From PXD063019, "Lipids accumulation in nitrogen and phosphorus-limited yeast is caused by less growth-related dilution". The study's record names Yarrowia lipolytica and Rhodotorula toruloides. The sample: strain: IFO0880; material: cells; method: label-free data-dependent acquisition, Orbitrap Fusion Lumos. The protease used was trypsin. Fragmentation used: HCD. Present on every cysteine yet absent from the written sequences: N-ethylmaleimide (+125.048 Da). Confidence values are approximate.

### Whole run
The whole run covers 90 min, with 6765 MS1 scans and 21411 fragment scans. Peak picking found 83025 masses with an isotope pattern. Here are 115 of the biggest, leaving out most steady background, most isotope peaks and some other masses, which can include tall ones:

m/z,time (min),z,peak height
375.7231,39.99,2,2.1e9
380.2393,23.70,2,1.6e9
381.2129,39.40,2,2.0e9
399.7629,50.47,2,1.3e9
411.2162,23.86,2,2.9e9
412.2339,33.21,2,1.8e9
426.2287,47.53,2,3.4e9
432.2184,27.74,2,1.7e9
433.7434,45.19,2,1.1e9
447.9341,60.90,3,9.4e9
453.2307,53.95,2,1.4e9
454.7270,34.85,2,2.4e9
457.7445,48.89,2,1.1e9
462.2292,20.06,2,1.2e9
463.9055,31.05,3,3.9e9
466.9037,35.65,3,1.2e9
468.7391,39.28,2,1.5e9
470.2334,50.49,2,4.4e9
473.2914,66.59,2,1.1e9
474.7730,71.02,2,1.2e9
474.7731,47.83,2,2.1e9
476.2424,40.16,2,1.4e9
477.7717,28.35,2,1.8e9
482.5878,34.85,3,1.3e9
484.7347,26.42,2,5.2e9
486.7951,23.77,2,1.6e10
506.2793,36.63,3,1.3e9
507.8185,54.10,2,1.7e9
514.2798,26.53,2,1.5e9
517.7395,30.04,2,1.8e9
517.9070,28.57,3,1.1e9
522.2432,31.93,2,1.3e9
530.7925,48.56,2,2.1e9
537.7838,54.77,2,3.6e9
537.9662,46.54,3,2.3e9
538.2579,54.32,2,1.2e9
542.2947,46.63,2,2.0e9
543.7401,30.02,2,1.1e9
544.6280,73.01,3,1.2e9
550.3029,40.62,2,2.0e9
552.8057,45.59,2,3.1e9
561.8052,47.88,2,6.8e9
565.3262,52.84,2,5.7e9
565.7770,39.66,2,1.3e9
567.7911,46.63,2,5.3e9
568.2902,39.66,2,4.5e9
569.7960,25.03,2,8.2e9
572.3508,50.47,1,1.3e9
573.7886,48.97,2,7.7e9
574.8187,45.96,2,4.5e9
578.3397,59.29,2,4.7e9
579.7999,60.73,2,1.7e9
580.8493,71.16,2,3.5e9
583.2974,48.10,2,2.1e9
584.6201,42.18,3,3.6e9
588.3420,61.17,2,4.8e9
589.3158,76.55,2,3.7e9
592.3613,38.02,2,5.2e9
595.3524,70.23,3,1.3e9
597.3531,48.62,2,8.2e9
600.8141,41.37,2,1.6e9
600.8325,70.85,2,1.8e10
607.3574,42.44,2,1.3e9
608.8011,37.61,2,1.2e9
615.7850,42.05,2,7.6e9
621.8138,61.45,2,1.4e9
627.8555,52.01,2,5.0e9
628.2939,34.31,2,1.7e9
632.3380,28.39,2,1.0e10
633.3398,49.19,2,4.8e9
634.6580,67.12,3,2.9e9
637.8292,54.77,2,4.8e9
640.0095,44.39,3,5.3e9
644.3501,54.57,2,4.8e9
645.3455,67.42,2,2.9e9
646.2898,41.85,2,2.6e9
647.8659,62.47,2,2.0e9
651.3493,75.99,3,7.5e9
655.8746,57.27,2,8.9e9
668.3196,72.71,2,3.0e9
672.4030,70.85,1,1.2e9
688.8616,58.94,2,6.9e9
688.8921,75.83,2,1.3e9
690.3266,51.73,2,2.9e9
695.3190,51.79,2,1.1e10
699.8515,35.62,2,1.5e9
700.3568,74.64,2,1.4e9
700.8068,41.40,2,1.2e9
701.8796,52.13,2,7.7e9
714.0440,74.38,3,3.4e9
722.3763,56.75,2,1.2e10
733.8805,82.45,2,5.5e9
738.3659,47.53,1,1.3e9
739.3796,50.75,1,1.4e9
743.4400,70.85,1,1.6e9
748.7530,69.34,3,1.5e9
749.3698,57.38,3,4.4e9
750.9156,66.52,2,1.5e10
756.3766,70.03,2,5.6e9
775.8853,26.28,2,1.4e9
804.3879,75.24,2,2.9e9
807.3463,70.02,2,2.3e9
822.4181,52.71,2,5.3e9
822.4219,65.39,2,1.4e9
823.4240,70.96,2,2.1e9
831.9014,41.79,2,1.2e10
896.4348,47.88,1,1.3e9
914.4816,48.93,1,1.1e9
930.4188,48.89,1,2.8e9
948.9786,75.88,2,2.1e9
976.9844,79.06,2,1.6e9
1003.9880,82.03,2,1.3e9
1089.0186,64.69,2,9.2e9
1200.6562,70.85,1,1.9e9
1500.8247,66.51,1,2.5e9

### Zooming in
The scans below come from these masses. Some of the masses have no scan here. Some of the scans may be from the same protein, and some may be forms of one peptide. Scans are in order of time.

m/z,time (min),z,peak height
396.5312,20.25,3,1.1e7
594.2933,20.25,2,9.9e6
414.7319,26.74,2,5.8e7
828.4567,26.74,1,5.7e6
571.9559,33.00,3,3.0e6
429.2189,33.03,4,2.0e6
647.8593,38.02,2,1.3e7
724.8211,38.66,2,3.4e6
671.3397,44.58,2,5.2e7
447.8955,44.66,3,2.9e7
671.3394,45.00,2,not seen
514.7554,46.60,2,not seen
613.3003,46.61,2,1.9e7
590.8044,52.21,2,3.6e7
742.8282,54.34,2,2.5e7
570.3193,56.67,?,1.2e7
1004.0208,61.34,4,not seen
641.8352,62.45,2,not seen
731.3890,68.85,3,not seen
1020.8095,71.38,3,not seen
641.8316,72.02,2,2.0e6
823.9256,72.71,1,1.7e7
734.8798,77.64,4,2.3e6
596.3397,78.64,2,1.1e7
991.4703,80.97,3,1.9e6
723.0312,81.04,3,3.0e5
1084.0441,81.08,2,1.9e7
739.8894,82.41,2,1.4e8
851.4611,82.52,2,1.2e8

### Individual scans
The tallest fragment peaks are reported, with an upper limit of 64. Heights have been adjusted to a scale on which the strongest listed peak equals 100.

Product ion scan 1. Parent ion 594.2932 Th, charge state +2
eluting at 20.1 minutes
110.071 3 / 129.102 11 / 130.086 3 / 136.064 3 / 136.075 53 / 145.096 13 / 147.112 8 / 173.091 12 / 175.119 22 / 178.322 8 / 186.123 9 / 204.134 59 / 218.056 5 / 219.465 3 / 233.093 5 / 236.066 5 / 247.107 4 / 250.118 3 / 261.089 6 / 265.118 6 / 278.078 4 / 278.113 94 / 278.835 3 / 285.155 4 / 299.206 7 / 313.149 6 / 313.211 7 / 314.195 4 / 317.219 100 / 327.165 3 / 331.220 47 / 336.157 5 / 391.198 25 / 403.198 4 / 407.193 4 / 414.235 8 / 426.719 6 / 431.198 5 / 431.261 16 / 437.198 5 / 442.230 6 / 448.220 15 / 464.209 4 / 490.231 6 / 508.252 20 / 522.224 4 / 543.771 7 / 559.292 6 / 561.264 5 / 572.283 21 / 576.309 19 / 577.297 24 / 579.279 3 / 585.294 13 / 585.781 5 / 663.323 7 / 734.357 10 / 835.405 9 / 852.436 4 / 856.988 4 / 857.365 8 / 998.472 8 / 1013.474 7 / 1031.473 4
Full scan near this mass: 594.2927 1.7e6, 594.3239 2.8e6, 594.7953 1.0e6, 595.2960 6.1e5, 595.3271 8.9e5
Proposed peptide: TAYTAAYDRR
Estimated confidence: 0.99
Fragment assignments: 136.075: imm(Y), 145.096: a2+, 173.091: b2+, 175.119: y1+, 313.211: y2-H2O+, 314.195: y2-NH3+, 331.220: y2+, 336.157: b3+, 407.193: AYTA internal, 426.719: y7++, 437.198: b4+, 490.231: b5-H2O+, 508.252: y8++, 543.771: y9++, 561.264: b6-H2O+, 579.279: b6+, 585.294: precursor-H2O++, 585.781: precursor-NH3++, 663.323: y5-NH3+, 734.357: y6-NH3+, 835.405: y7-NH3+, 852.436: y7+, 857.365: b8+, 998.472: y8-NH3+, 1013.474: b9+

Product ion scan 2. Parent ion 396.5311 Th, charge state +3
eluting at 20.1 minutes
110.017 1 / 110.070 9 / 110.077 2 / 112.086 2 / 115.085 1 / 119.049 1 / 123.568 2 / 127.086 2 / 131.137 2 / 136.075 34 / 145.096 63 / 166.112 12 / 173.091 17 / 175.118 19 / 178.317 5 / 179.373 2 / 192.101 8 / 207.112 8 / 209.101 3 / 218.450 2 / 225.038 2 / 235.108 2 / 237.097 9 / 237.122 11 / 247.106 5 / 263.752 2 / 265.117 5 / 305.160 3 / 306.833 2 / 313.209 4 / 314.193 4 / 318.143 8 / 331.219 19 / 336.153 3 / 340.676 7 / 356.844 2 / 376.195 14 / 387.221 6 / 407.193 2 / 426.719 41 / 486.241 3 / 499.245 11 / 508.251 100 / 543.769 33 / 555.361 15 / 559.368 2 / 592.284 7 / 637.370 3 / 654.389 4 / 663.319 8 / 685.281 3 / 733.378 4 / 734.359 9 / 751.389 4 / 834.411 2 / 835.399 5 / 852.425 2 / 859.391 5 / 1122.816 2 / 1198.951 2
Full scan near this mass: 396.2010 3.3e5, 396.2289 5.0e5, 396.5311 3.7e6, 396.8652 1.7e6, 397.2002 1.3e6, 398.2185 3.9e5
The same neutral mass as scan 1, in a different charge state and at about the same time. Recurring here: that scan's b2+, b3+, y1+, y2+, y7+, y7++, y8++ and y9++.
Proposed peptide: TAYTAAYDRR
Estimated confidence: 0.99
Fragment assignments: 112.086: imm(R-NH3), 136.075: imm(Y), 145.096: a2+, 166.112: y2++, 173.091: b2+, 175.118: y1+, 207.112: AY-CO internal, 235.108: AY internal, 237.122: YT-CO internal, 247.106: YT-H2O internal, 265.117: YT internal, 305.160: y4++, 313.209: y2-H2O+, 314.193: y2-NH3+, 318.143: b3-H2O+, 331.219: y2+, 336.153: b3+, 340.676: y5++, 376.195: y6++, 407.193: AYTA internal, 426.719: y7++, 499.245: y8-H2O++, 508.251: y8++, 543.769: y9++, 592.284: y4-NH3+, 663.319: y5-NH3+, 733.378: y6-H2O+, 734.359: y6-NH3+, 751.389: y6+, 834.411: y7-H2O+, 835.399: y7-NH3+, 852.425: y7+

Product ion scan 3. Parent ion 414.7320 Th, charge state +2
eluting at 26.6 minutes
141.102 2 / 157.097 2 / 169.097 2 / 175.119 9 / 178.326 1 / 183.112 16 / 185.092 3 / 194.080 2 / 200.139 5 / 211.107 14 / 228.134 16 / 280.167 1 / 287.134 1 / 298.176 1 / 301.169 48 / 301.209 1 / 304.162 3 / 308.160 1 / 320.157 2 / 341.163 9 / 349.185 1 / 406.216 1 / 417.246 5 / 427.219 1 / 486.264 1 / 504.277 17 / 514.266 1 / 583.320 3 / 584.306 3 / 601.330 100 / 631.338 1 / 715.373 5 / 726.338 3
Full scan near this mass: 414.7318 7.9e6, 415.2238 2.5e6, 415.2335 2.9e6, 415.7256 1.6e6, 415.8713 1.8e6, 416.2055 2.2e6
Proposed peptide: LNPSIER
Estimated confidence: 0.99
Fragment assignments: 157.097: PS-CO internal, 175.119: y1+, 185.092: PS internal, 200.139: a2+, 211.107: b2-NH3+, 228.134: b2+, 280.167: PSI-H2O internal, 287.134: y2-NH3+, 298.176: PSI internal, 301.169: y5++, 304.162: y2+, 308.160: b3-NH3+, 349.185: y6-H2O++, 406.216: precursor-NH3++, 417.246: y3+, 427.219: PSIE internal, 486.264: y4-H2O+, 504.277: y4+, 583.320: y5-H2O+, 584.306: y5-NH3+, 601.330: y5+, 715.373: y6+

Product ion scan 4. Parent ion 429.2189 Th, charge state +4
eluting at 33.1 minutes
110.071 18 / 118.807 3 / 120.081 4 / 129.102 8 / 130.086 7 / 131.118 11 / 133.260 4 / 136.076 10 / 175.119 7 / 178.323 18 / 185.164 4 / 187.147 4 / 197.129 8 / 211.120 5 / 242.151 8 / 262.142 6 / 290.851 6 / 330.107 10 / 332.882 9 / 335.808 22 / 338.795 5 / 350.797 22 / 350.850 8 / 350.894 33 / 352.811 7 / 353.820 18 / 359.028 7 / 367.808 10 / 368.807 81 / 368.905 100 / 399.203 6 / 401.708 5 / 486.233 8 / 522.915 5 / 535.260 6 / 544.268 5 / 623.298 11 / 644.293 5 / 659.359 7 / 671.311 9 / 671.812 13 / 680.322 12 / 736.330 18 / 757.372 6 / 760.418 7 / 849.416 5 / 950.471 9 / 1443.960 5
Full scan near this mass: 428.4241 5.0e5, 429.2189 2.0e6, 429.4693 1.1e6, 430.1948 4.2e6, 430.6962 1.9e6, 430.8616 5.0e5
Proposed peptide: LQLNGTHTISYSHDK
Estimated confidence: 0.99
Fragment assignments: 110.071: imm(H), 129.102: y1-H2O+, 130.086: y1-NH3+, 136.076: imm(Y), 242.151: b2+, 262.142: y2+, 399.203: y3+, 486.233: y4+, 535.260: y9-H2O++, 544.268: y9++, 623.298: y11++, 671.311: y12-H2O++, 671.812: y12-NH3++, 680.322: y12++, 736.330: y6+, 849.416: y7+, 950.471: y8+

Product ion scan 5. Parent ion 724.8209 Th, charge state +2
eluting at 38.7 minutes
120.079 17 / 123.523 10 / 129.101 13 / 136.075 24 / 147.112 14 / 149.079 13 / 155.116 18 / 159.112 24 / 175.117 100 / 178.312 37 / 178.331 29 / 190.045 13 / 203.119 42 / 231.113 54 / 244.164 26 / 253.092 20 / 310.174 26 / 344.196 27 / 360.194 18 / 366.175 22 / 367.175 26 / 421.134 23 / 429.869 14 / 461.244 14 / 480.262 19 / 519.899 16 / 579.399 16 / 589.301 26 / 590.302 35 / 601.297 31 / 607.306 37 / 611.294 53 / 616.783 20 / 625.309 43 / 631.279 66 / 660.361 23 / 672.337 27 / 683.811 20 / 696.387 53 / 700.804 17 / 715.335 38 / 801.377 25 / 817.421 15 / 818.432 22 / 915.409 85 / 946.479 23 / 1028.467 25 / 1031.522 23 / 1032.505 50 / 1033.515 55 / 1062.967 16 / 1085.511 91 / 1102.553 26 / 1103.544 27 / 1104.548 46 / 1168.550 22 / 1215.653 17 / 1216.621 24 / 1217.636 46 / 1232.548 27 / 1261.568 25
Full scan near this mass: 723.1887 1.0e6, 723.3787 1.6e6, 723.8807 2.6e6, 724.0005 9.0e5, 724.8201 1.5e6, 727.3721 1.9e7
Proposed peptide: DTM[Oxidation]GLNEAYQYK
Estimated confidence: 0.99
Fragment assignments: 129.101: y1-H2O+, 136.075: imm(Y), 147.112: y1+, 310.174: y2+, 421.134: b4+, 601.297: y4+, 616.783: y10++, 672.337: y5+, 801.377: y6+, 915.409: y7+, 1085.511: y9+, 1168.550: y10-CH4SO+, 1232.548: y10+

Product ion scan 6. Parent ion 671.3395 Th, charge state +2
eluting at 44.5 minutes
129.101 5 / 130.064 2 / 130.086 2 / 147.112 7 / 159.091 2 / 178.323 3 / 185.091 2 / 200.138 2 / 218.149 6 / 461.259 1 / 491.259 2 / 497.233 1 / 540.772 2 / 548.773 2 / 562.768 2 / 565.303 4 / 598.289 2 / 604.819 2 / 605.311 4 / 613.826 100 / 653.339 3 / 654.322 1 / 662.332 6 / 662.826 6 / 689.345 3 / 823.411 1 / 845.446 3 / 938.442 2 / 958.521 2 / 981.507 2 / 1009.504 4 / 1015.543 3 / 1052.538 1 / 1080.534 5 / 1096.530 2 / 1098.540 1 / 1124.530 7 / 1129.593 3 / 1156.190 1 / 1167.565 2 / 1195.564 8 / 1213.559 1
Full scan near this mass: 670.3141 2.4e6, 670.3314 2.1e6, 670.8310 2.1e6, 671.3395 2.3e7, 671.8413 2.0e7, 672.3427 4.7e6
Proposed peptide: DPNGIRPMGWAK
Estimated confidence: 0.99
Fragment assignments: 129.101: y1-H2O+, 130.086: y1-NH3+, 147.112: y1+, 159.091: imm(W), 185.091: a2+, 200.138: y2-H2O+, 218.149: y2+, 461.259: y4+, 497.233: b5+, 562.768: b10++, 565.303: y10++, 598.289: b11++, 605.311: y11-NH3++, 613.826: y11++, 653.339: b6+, 662.332: precursor-H2O++, 662.826: precursor-NH3++, 689.345: y6+, 845.446: y7+, 938.442: b9+, 958.521: y8+, 1015.543: y9+, 1096.530: a10+, 1124.530: b10+, 1129.593: y10+, 1167.565: a11+, 1195.564: b11+

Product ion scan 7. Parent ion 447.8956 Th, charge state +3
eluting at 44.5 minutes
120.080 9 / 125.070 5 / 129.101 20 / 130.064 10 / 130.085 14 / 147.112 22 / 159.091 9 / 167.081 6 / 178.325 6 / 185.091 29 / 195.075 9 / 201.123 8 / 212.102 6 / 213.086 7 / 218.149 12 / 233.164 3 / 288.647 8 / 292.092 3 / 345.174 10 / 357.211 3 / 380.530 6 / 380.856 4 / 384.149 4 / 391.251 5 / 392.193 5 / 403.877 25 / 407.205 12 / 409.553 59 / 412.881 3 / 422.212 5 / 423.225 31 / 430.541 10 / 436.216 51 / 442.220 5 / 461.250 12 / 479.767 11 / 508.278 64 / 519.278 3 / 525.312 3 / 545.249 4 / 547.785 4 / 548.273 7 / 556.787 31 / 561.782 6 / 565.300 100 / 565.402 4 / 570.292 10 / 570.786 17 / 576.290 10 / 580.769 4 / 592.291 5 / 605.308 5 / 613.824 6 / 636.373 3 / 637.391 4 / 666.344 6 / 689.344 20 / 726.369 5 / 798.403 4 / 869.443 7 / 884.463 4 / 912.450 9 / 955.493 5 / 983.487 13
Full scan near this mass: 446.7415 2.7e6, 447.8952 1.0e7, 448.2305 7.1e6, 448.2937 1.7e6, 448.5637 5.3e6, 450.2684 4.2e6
The same neutral mass as scan 6, in a different charge state and at about the same time. Recurring here: scan 6's y1+, y2+, y4+, y6+, y10++ and y11++.
Proposed peptide: DPNGIRPMGWAK
Estimated confidence: 0.99
Fragment assignments: 129.101: y1-H2O+, 130.085: y1-NH3+, 147.112: y1+, 159.091: imm(W), 185.091: a2+, 195.075: b2-H2O+, 201.123: y2-NH3+, 212.102: PN internal, 213.086: b2+, 218.149: y2+, 345.174: y6++, 384.149: b4+, 409.553: y11+++, 423.225: y7++, 442.220: precursor-NH3+++, 461.250: y4+, 479.767: y8++, 508.278: y9++, 556.787: y10-NH3++, 565.300: y10++, 592.291: y5+, 605.308: y11-NH3++, 613.824: y11++, 689.344: y6+

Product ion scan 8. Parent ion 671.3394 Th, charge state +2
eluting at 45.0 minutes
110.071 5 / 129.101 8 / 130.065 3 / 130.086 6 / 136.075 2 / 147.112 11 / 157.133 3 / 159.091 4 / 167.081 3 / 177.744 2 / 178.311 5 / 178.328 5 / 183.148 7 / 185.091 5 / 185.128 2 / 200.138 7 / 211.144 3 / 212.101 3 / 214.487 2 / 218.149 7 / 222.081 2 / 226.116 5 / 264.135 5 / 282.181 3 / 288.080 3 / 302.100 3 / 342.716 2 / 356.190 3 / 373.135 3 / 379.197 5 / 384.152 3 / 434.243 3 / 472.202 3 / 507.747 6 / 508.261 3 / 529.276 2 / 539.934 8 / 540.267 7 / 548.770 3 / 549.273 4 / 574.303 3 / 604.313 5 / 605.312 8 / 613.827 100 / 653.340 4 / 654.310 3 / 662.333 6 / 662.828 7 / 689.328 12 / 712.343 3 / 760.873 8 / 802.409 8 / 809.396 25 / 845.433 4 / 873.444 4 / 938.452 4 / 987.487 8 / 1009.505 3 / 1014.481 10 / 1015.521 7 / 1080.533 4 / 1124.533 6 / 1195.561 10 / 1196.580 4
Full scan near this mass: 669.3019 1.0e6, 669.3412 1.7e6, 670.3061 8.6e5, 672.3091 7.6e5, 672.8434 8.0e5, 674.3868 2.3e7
Same precursor as scan 6 and at about the same time. The peaks in common include scan 6's b6+, b9+, b10+, b11+, y1+, y2+, y7+ and y11++.
Proposed peptide: DPNGIRPMGWAK
Estimated confidence: 0.99
Fragment assignments: 129.101: y1-H2O+, 130.086: y1-NH3+, 147.112: y1+, 159.091: imm(W), 185.091: a2+, 200.138: y2-H2O+, 212.101: PN internal, 218.149: y2+, 384.152: b4+, 472.202: PMGW internal, 605.312: y11-NH3++, 613.827: y11++, 653.340: b6+, 662.333: precursor-H2O++, 662.828: precursor-NH3++, 845.433: y7+, 938.452: b9+, 1124.533: b10+, 1195.561: b11+

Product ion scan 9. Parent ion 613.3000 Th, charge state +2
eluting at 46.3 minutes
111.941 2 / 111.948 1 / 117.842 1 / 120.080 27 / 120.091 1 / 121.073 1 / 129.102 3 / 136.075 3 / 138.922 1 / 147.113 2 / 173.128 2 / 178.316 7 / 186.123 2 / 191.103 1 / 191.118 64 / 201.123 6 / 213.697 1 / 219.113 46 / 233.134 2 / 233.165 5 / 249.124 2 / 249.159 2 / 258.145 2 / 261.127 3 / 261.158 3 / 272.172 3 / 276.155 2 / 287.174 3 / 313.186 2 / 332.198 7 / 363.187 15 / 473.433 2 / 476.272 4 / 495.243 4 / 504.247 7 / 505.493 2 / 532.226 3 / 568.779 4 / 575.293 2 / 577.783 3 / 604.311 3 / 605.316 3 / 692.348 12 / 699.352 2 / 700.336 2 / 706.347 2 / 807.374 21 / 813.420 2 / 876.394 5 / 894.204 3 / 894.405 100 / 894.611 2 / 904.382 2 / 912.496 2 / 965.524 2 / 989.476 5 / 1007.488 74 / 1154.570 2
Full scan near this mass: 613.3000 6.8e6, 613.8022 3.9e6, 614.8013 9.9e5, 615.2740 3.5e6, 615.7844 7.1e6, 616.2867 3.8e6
Proposed peptide: AFLSDSEISEK
Estimated confidence: 0.99
Fragment assignments: 120.080: imm(F), 129.102: y1-H2O+, 147.113: y1+, 173.128: LS-CO internal, 191.118: a2+, 201.123: LS internal, 219.113: b2+, 233.165: FL-CO internal, 258.145: y2-H2O+, 261.158: FL internal, 276.155: y2+, 332.198: b3+, 363.187: y3+, 476.272: y4+, 495.243: y9-H2O++, 504.247: y9++, 568.779: y10-H2O++, 577.783: y10++, 605.316: y5+, 692.348: y6+, 807.374: y7+, 876.394: y8-H2O+, 894.405: y8+, 989.476: y9-H2O+, 1007.488: y9+, 1154.570: y10+

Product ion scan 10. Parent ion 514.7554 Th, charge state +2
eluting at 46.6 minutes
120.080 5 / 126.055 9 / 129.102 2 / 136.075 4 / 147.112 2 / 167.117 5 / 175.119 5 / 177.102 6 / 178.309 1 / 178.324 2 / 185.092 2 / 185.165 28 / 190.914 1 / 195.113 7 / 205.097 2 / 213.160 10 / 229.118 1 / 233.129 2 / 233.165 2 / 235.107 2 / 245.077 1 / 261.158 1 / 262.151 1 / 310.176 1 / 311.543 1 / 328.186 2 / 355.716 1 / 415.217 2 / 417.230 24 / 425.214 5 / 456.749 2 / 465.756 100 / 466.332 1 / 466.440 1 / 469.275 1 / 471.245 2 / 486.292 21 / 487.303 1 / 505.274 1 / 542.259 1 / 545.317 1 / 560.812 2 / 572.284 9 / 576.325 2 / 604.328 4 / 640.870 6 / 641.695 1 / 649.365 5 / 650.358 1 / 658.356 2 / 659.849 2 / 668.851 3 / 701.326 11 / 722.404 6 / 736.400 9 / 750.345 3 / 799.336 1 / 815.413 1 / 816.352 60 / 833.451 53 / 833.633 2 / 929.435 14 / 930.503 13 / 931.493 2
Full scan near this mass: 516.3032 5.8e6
Proposed peptide: VLDEFYSR
Estimated confidence: 0.99
Fragment assignments: 120.080: imm(F), 136.075: imm(Y), 175.119: y1+, 185.165: a2+, 213.160: b2+, 262.151: y2+, 310.176: b3-H2O+, 328.186: b3+, 425.214: y3+, 572.284: y4+, 701.326: y5+, 816.352: y6+, 929.435: y7+

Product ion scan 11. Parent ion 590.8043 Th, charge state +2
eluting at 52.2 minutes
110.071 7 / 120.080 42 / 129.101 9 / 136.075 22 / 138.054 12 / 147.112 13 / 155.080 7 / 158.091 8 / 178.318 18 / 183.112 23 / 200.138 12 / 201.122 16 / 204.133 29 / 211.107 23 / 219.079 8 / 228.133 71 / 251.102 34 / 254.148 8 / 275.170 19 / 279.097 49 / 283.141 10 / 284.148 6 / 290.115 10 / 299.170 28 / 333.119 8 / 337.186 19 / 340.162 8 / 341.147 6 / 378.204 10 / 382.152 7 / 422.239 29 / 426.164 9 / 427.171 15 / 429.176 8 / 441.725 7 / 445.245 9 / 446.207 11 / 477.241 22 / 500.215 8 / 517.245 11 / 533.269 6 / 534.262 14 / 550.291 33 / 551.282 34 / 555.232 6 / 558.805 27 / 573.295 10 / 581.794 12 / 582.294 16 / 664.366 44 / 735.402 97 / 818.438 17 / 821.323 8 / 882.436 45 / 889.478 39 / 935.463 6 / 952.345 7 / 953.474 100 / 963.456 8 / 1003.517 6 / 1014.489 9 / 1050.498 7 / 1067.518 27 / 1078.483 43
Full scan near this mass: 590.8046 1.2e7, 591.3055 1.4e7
Proposed peptide: LNAM[Oxidation]ALEFAGK
Estimated confidence: 0.99
Fragment assignments: 120.080: imm(F), 129.101: y1-H2O+, 147.112: y1+, 200.138: a2+, 204.133: y2+, 211.107: b2-NH3+, 219.079: AM[Oxidation] internal, 228.133: b2+, 275.170: y3+, 290.115: AM[Oxidation]A internal, 299.170: b3+, 422.239: y4+, 429.176: b4-NH3+, 441.725: y8++, 445.245: y9-CH4SO++, 446.207: b4+, 477.241: y9++, 500.215: b5-NH3+, 517.245: b5+, 533.269: y5-H2O+, 534.262: y10++, 551.282: y5+, 558.805: precursor-CH4SO++, 581.794: precursor-H2O++, 582.294: precursor-NH3++, 664.366: y6+, 735.402: y7+, 818.438: y8-CH4SO+, 882.436: y8+, 889.478: y9-CH4SO+, 935.463: y9-H2O+, 953.474: y9+, 1003.517: y10-CH4SO+, 1050.498: y10-NH3+, 1067.518: y10+

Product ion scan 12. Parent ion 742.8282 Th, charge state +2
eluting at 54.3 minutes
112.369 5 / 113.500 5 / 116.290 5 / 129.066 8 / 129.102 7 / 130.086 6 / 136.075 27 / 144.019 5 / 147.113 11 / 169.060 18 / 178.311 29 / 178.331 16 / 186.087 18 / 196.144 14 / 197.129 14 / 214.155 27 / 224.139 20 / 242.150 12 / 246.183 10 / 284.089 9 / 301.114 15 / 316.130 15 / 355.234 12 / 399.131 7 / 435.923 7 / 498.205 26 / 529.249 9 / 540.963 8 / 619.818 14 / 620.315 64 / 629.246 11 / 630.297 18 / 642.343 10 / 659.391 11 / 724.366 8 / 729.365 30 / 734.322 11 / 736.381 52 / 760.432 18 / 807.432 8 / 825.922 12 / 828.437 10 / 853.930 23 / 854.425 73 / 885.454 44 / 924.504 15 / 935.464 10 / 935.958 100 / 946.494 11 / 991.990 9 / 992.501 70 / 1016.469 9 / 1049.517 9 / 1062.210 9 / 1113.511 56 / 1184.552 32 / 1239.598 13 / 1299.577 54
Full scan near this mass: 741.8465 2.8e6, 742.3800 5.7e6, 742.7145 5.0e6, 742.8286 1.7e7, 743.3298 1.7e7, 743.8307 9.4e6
Proposed peptide: GQDACGVVTCGPK
Estimated confidence: 0.99
Fragment assignments: 129.102: y1-H2O+, 130.086: y1-NH3+, 147.113: y1+, 169.060: b2-NH3+, 186.087: b2+, 284.089: b3-NH3+, 301.114: b3+, 529.249: y4+, 630.297: y5+, 729.365: y6+, 734.322: precursor-NH3++, 828.437: y7+, 885.454: y8+, 1113.511: y9+, 1184.552: y10+, 1299.577: y11+

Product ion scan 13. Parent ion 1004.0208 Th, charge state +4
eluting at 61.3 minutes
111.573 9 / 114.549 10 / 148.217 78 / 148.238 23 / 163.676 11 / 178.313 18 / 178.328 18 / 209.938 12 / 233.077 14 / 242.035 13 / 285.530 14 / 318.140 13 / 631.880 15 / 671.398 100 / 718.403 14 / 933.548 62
Proposed peptide: not identified

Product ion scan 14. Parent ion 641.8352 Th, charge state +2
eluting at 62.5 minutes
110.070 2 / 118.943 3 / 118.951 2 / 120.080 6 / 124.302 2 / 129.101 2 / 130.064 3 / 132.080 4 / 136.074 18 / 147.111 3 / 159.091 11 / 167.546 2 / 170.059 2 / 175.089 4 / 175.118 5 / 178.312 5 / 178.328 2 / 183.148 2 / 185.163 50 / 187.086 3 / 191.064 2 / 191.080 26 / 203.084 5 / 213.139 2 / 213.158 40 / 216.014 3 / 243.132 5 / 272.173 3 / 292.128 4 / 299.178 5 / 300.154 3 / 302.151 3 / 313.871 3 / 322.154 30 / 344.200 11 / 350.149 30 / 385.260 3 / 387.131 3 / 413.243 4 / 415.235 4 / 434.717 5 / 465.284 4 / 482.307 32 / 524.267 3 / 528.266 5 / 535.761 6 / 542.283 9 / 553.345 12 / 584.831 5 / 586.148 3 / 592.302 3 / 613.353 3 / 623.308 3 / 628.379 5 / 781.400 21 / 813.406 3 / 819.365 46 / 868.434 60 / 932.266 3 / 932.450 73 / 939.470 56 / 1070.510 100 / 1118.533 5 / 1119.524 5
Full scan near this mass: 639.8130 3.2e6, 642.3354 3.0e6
Proposed peptide: VIMASCAPPIR
Estimated confidence: 0.99
Fragment assignments: 175.089: MA-CO internal, 175.118: y1+, 185.163: a2+, 203.084: MA internal, 213.158: b2+, 344.200: b3+, 385.260: y3+, 387.131: ASC internal, 415.235: b4+, 434.717: y7++, 465.284: y4-NH3+, 482.307: y4+, 535.761: y9++, 553.345: y5+, 592.302: y10++, 781.400: y6+, 868.434: y7+, 939.470: y8+, 1070.510: y9+

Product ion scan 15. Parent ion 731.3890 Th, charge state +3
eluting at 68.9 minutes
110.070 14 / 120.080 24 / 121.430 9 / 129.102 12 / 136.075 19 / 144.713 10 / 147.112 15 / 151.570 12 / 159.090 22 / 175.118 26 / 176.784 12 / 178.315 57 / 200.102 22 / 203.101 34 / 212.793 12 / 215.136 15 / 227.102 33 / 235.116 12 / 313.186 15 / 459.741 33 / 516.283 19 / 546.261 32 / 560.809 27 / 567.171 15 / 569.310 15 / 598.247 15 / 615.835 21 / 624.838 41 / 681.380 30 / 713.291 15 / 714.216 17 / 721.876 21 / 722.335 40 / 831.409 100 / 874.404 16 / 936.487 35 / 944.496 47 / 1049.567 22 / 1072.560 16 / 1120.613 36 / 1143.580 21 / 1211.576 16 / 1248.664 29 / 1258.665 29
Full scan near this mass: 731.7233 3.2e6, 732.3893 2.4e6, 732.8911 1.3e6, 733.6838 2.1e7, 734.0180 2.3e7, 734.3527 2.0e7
Proposed peptide: LTQQHNLTIAQLVWQNER
Estimated confidence: 0.90
Fragment assignments: 110.070: imm(H), 159.090: imm(W), 175.118: y1+, 200.102: AQ internal, 215.136: b2+, 313.186: IAQ internal, 459.741: b8-H2O++, 516.283: b9-H2O++, 546.261: y4+, 560.809: b10++, 615.835: b11-H2O++, 624.838: b11++, 681.380: b12++, 831.409: y6+, 936.487: b8+, 944.496: y7+, 1049.567: b9+, 1072.560: y8+, 1120.613: b10+, 1143.580: y9+, 1248.664: b11+

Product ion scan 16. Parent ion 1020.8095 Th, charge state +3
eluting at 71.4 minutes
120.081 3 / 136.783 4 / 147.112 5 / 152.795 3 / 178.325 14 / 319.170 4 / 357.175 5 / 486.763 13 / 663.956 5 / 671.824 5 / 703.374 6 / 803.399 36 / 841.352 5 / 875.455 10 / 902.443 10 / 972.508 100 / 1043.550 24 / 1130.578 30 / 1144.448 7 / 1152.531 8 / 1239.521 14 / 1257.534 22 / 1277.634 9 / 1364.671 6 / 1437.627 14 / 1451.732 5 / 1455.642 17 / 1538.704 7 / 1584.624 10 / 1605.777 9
Proposed peptide: TSDPQDDHFTLPTPGSSFSAPTASELAQR
Estimated confidence: 0.90
Fragment assignments: 120.081: imm(F), 357.175: SAPT internal, 486.763: y9++, 703.374: y6+, 803.399: y16++, 875.455: y8+, 902.443: y18++, 972.508: y9+, 1043.550: y10+, 1130.578: y11+, 1144.448: b10+, 1239.521: b11-H2O+, 1257.534: b11+, 1277.634: y12+, 1364.671: y13+, 1437.627: b13-H2O+, 1451.732: y14+, 1455.642: b13+, 1605.777: y16+

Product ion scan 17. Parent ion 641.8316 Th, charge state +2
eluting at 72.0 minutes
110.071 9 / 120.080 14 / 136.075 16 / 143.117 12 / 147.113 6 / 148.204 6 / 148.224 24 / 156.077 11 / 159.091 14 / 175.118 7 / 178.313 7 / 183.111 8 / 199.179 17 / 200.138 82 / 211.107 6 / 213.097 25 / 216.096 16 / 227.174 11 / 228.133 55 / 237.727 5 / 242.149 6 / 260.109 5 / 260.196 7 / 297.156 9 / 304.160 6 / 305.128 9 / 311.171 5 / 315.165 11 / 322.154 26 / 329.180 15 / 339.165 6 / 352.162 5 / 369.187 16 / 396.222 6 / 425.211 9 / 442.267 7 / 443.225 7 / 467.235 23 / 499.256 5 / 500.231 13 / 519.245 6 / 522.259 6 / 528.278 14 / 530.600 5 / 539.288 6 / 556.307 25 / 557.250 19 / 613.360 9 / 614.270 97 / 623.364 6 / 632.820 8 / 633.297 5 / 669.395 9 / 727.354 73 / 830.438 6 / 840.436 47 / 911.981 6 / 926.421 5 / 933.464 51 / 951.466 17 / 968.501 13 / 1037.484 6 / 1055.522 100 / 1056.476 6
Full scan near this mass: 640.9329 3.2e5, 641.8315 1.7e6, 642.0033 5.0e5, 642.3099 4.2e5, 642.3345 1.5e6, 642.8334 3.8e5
Proposed peptide: NLSQLIGGMGVGH
Estimated confidence: 0.99
Fragment assignments: 110.071: imm(H), 156.077: y1+, 199.179: LI-CO internal, 200.138: a2+, 211.107: b2-NH3+, 213.097: y2+, 216.096: SQ internal, 227.174: LI internal, 228.133: b2+, 242.149: QL internal, 297.156: b3-H2O+, 311.171: LSQ-H2O internal, 315.165: b3+, 329.180: LSQ internal, 369.187: y4+, 425.211: b4-H2O+, 442.267: LSQL internal, 443.225: b4+, 500.231: y5+, 539.288: b5-NH3+, 556.307: b5+, 557.250: y6+, 614.270: y7+, 632.820: precursor-H2O++, 669.395: b6+, 727.354: y8+, 840.436: y9+, 951.466: y10-NH3+, 968.501: y10+, 1055.522: y11+

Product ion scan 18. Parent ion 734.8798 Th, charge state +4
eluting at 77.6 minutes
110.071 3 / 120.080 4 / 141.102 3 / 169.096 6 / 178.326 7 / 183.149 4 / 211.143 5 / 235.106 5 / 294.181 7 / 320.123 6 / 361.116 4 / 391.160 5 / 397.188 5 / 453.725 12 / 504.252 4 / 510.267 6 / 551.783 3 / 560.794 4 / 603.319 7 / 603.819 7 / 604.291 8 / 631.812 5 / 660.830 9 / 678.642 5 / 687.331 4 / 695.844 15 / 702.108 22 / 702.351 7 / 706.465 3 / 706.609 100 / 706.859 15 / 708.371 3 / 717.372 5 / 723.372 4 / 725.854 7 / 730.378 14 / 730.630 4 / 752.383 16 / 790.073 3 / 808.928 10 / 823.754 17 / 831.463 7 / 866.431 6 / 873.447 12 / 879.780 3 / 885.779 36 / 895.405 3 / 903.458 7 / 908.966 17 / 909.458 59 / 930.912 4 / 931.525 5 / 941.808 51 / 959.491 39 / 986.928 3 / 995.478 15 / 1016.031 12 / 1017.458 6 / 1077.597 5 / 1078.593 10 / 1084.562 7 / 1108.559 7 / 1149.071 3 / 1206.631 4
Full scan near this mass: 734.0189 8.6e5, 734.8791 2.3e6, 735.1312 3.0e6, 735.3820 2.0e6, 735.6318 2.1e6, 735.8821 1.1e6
Proposed peptide: IPAWTAEHLTAELLQNGGGDRQNAVFK
Estimated confidence: 0.99
Fragment assignments: 110.071: imm(H), 120.080: imm(F), 141.102: PA-CO internal, 169.096: PA internal, 183.149: a2+, 211.143: b2+, 294.181: y2+, 453.725: b8++, 510.267: b9++, 551.783: b10-H2O++, 560.794: b10++, 631.812: y12++, 660.830: b12++, 687.331: y13-NH3++, 695.844: y13++, 706.609: y26++++, 706.859: y26++++ iso1, 708.371: b13-H2O++, 717.372: b13++, 723.372: y20+++, 730.378: precursor-H2O++++, 730.630: precursor-NH3++++, 752.383: y14++, 790.073: y22+++, 808.928: y15++, 823.754: y23+++, 873.447: y16++, 885.779: y24+++, 908.966: y17++, 909.458: y25+++, 941.808: y26+++, 959.491: y18++, 1016.031: y19++, 1084.562: y20++, 1149.071: y21++

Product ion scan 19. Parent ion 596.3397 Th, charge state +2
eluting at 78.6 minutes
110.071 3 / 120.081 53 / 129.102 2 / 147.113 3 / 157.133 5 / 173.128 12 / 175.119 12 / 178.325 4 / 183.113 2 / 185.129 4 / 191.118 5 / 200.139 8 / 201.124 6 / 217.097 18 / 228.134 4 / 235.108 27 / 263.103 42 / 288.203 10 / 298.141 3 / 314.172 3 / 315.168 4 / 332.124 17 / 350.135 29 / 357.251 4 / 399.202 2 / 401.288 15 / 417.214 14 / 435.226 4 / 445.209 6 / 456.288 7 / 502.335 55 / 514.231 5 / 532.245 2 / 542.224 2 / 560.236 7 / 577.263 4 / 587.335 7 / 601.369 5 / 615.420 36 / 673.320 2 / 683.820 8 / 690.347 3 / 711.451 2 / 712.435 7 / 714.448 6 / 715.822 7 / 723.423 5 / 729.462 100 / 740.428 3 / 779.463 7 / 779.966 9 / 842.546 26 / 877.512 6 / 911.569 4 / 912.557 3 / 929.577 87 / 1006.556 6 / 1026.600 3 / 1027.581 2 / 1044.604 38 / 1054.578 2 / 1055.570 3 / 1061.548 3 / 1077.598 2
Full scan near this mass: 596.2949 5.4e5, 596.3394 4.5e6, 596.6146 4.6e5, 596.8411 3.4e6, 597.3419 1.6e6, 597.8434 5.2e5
Proposed peptide: FDSLNLTLLR
Estimated confidence: 0.99
Fragment assignments: 120.081: imm(F), 173.128: SL-CO internal, 175.119: y1+, 183.113: SL-H2O internal, 200.139: LN-CO internal, 201.124: SL internal, 228.134: LN internal, 235.108: a2+, 263.103: b2+, 288.203: y2+, 315.168: SLN internal, 332.124: b3-H2O+, 350.135: b3+, 401.288: y3+, 445.209: b4-H2O+, 456.288: y8-H2O++, 502.335: y4+, 560.236: b5-NH3+, 577.263: b5+, 587.335: precursor-H2O++, 615.420: y5+, 673.320: b6-NH3+, 690.347: b6+, 711.451: y6-H2O+, 712.435: y6-NH3+, 729.462: y6+, 842.546: y7+, 911.569: y8-H2O+, 912.557: y8-NH3+, 929.577: y8+, 1026.600: y9-H2O+, 1027.581: y9-NH3+, 1044.604: y9+

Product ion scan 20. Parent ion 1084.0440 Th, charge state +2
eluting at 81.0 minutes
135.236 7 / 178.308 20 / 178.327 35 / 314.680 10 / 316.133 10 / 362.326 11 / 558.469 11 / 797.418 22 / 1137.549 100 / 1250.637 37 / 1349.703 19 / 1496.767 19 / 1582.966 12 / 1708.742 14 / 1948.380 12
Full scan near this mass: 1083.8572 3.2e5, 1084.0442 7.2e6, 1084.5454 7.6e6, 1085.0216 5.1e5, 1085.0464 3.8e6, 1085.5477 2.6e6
Proposed peptide: EWVQGAFVLPNEPIPDEAR
Estimated confidence: 0.90
Fragment assignments: 316.133: b2+, 797.418: y7+, 1137.549: y10+, 1250.637: y11+, 1349.703: y12+, 1496.767: y13+

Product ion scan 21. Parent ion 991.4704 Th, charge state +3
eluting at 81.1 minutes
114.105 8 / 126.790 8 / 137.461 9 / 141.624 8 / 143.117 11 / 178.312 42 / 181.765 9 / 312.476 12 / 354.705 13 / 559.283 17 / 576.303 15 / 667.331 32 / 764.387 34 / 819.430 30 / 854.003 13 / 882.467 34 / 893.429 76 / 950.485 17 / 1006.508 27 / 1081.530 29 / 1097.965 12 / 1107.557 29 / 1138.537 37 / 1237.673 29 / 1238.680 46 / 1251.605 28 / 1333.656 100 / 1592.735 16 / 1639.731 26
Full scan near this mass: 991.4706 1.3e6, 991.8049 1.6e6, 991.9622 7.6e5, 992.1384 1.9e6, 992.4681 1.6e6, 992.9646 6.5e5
Proposed peptide: GHLTPEAIMMGLEGSDPETIETSTVNSR
Estimated confidence: 0.90
Fragment assignments: 559.283: y5-NH3+, 576.303: y5+, 667.331: y12++, 764.387: y7+, 819.430: b8+, 893.429: y8+, 950.485: b9+, 1006.508: y9+, 1081.530: b10+, 1107.557: y10+, 1138.537: b11+, 1251.605: b12+, 1333.656: y12+, 1592.735: y15+, 1639.731: b16+

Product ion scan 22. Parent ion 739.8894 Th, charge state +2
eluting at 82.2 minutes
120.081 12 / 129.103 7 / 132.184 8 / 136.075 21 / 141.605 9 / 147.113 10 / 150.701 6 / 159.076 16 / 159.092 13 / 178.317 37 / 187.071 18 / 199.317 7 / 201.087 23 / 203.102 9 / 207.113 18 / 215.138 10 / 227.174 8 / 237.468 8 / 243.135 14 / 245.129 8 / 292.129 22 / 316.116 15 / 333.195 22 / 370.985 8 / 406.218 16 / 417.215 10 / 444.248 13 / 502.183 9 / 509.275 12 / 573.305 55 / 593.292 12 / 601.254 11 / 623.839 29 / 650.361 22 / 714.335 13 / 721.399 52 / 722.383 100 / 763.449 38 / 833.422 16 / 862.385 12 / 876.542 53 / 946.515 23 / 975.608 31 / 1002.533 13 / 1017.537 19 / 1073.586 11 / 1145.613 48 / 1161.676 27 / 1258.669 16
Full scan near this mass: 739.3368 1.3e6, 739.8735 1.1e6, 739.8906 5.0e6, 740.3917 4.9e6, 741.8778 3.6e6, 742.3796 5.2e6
Proposed peptide: DAEGEVLIQYLAR via the M+2 peak
Estimated confidence: 0.99
Fragment assignments: 136.075: imm(Y), 159.076: a2+, 187.071: b2+, 316.116: b3+, 502.183: b5+, 601.254: b6+, 650.361: y5+, 714.335: b7+, 763.449: y6+, 876.542: y7+, 975.608: y8+, 1161.676: y10+

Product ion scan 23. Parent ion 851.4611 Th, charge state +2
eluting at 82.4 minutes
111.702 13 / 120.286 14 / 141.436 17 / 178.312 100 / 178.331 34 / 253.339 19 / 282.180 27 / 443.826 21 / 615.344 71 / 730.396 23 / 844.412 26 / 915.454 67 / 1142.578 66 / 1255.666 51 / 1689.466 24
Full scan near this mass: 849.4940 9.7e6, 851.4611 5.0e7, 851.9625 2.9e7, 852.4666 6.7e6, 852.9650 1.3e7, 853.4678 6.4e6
Proposed peptide: VSLFLNLANDPTIER
Estimated confidence: 0.90
Fragment assignments: 282.180: b3-H2O+, 615.344: y5+, 844.412: y7+, 915.454: y8+, 1142.578: y10+, 1255.666: y11+

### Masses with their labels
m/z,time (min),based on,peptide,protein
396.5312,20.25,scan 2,TAYTAAYDRR,Endonuclease (A0A0K3CH10)
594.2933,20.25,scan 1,TAYTAAYDRR,Endonuclease (A0A0K3CH10)
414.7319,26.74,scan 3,LNPSIER,Amidophosphoribosyltransferase (A0A061AZL1)
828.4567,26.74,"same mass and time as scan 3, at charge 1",LNPSIER,Amidophosphoribosyltransferase (A0A061AZL1)
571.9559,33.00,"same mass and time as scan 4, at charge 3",LQLNGTHTISYSHDK,BY PROTMAP: gi|472584824|gb|EMS22399.1| L-serine dehydratase [Rhodosporidium toruloides NP11] gi|647401041|emb|CDR46977.1| RHTO0S13e04324g1_1 [Rhodosporidium toruloides] (A0A0K3CPK4)
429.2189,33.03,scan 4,LQLNGTHTISYSHDK,BY PROTMAP: gi|472584824|gb|EMS22399.1| L-serine dehydratase [Rhodosporidium toruloides NP11] gi|647401041|emb|CDR46977.1| RHTO0S13e04324g1_1 [Rhodosporidium toruloides] (A0A0K3CPK4)
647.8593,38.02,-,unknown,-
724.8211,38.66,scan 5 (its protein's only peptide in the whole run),DTM[Oxidation]GLNEAYQYK,BY PROTMAP: gi|472586200|gb|EMS23728.1| glycosyltransferase family 90 protein [Rhodosporidium toruloides NP11] gi|647397714|emb|CDR40950.1| RHTO0S05e09538g1_1 [Rhodosporidium toruloides] (A0A0K3CKP4) (rests on one peptide)
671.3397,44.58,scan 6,DPNGIRPMGWAK,Amidophosphoribosyltransferase (A0A061AZL1)
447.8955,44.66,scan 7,DPNGIRPMGWAK,Amidophosphoribosyltransferase (A0A061AZL1)
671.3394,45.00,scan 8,DPNGIRPMGWAK,Amidophosphoribosyltransferase (A0A061AZL1)
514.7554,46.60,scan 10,VLDEFYSR,Vacuolar proton pump subunit B (A0A061BL90)
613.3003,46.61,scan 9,AFLSDSEISEK,BY PROTMAP: gi|472584824|gb|EMS22399.1| L-serine dehydratase [Rhodosporidium toruloides NP11] gi|647401041|emb|CDR46977.1| RHTO0S13e04324g1_1 [Rhodosporidium toruloides] (A0A0K3CPK4)
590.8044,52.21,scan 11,LNAM[Oxidation]ALEFAGK,Amidophosphoribosyltransferase (A0A061AZL1)
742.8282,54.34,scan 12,GQDACGVVTCGPK,Amidophosphoribosyltransferase (A0A061AZL1)
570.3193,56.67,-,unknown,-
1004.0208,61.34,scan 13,unknown,-
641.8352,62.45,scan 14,VIMASCAPPIR,Amidophosphoribosyltransferase (A0A061AZL1)
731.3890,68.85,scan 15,LTQQHNLTIAQLVWQNER,BY PROTMAP: gi|472584824|gb|EMS22399.1| L-serine dehydratase [Rhodosporidium toruloides NP11] gi|647401041|emb|CDR46977.1| RHTO0S13e04324g1_1 [Rhodosporidium toruloides] (A0A0K3CPK4)
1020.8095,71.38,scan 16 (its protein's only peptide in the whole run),TSDPQDDHFTLPTPGSSFSAPTASELAQR,Proteophosphoglycan ppg4 (A0A0K3CKL2) (rests on one peptide)
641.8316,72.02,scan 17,NLSQLIGGMGVGH,Amidophosphoribosyltransferase (A0A061AZL1)
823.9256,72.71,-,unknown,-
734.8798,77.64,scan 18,IPAWTAEHLTAELLQNGGGDRQNAVFK,Endonuclease (A0A0K3CH10)
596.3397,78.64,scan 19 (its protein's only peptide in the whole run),FDSLNLTLLR,"Signal recognition particle, SRP9/SRP14 subunit (A0A0K3CNB8) (rests on one peptide)"
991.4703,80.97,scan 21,GHLTPEAIMMGLEGSDPETIETSTVNSR,BY PROTMAP: gi|472584824|gb|EMS22399.1| L-serine dehydratase [Rhodosporidium toruloides NP11] gi|647401041|emb|CDR46977.1| RHTO0S13e04324g1_1 [Rhodosporidium toruloides] (A0A0K3CPK4)
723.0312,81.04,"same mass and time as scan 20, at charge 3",EWVQGAFVLPNEPIPDEAR,Endonuclease (A0A0K3CH10)
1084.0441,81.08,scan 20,EWVQGAFVLPNEPIPDEAR,Endonuclease (A0A0K3CH10)
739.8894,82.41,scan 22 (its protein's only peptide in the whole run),DAEGEVLIQYLAR via the M+2 peak,Proteophosphoglycan ppg4 (A0A0K3CKL2) (rests on one peptide)
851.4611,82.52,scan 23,VSLFLNLANDPTIER,Vacuolar proton pump subunit B (A0A061BL90)

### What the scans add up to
- Scans 1, 2, 18 and 20: 3 peptides of Endonuclease (FGENESH: predicted gene_4.108, A0A0K3CH10). These scans cover residues 92-101, 104-130 and 279-297 of its 360 residues.
- Scans 3, 6, 7, 8, 11, 12, 14 and 17: 6 peptides of Amidophosphoribosyltransferase (RHTO0S_07e06106g, A0A061AZL1). These scans cover residues 30-42, 62-74, 186-197, 356-366, 396-406 and 455-461 of its 566 residues.
- Scans 4, 9, 15 and 21: 4 peptides of BY PROTMAP: gi|472584824|gb|EMS22399.1| L-serine dehydratase [Rhodosporidium toruloides NP11] gi|647401041|emb|CDR46977.1| RHTO0S13e04324g1_1 [Rhodosporidium toruloides] (FGENESH: predicted gene_18.71, A0A0K3CPK4). These scans cover residues 134-161, 171-185 and 304-332 of its 645 residues.
- Scans 10 and 23: 2 peptides of Vacuolar proton pump subunit B (RHTO0S_20e00298g, A0A061BL90). These scans cover residues 254-268 and 496-503 of its 517 residues.
- Scans 16 and 22: 2 peptides of Proteophosphoglycan ppg4 (FGENESH: predicted gene_10.181, A0A0K3CKL2). These scans cover residues 345-373 and 694-706 of its 1353 residues.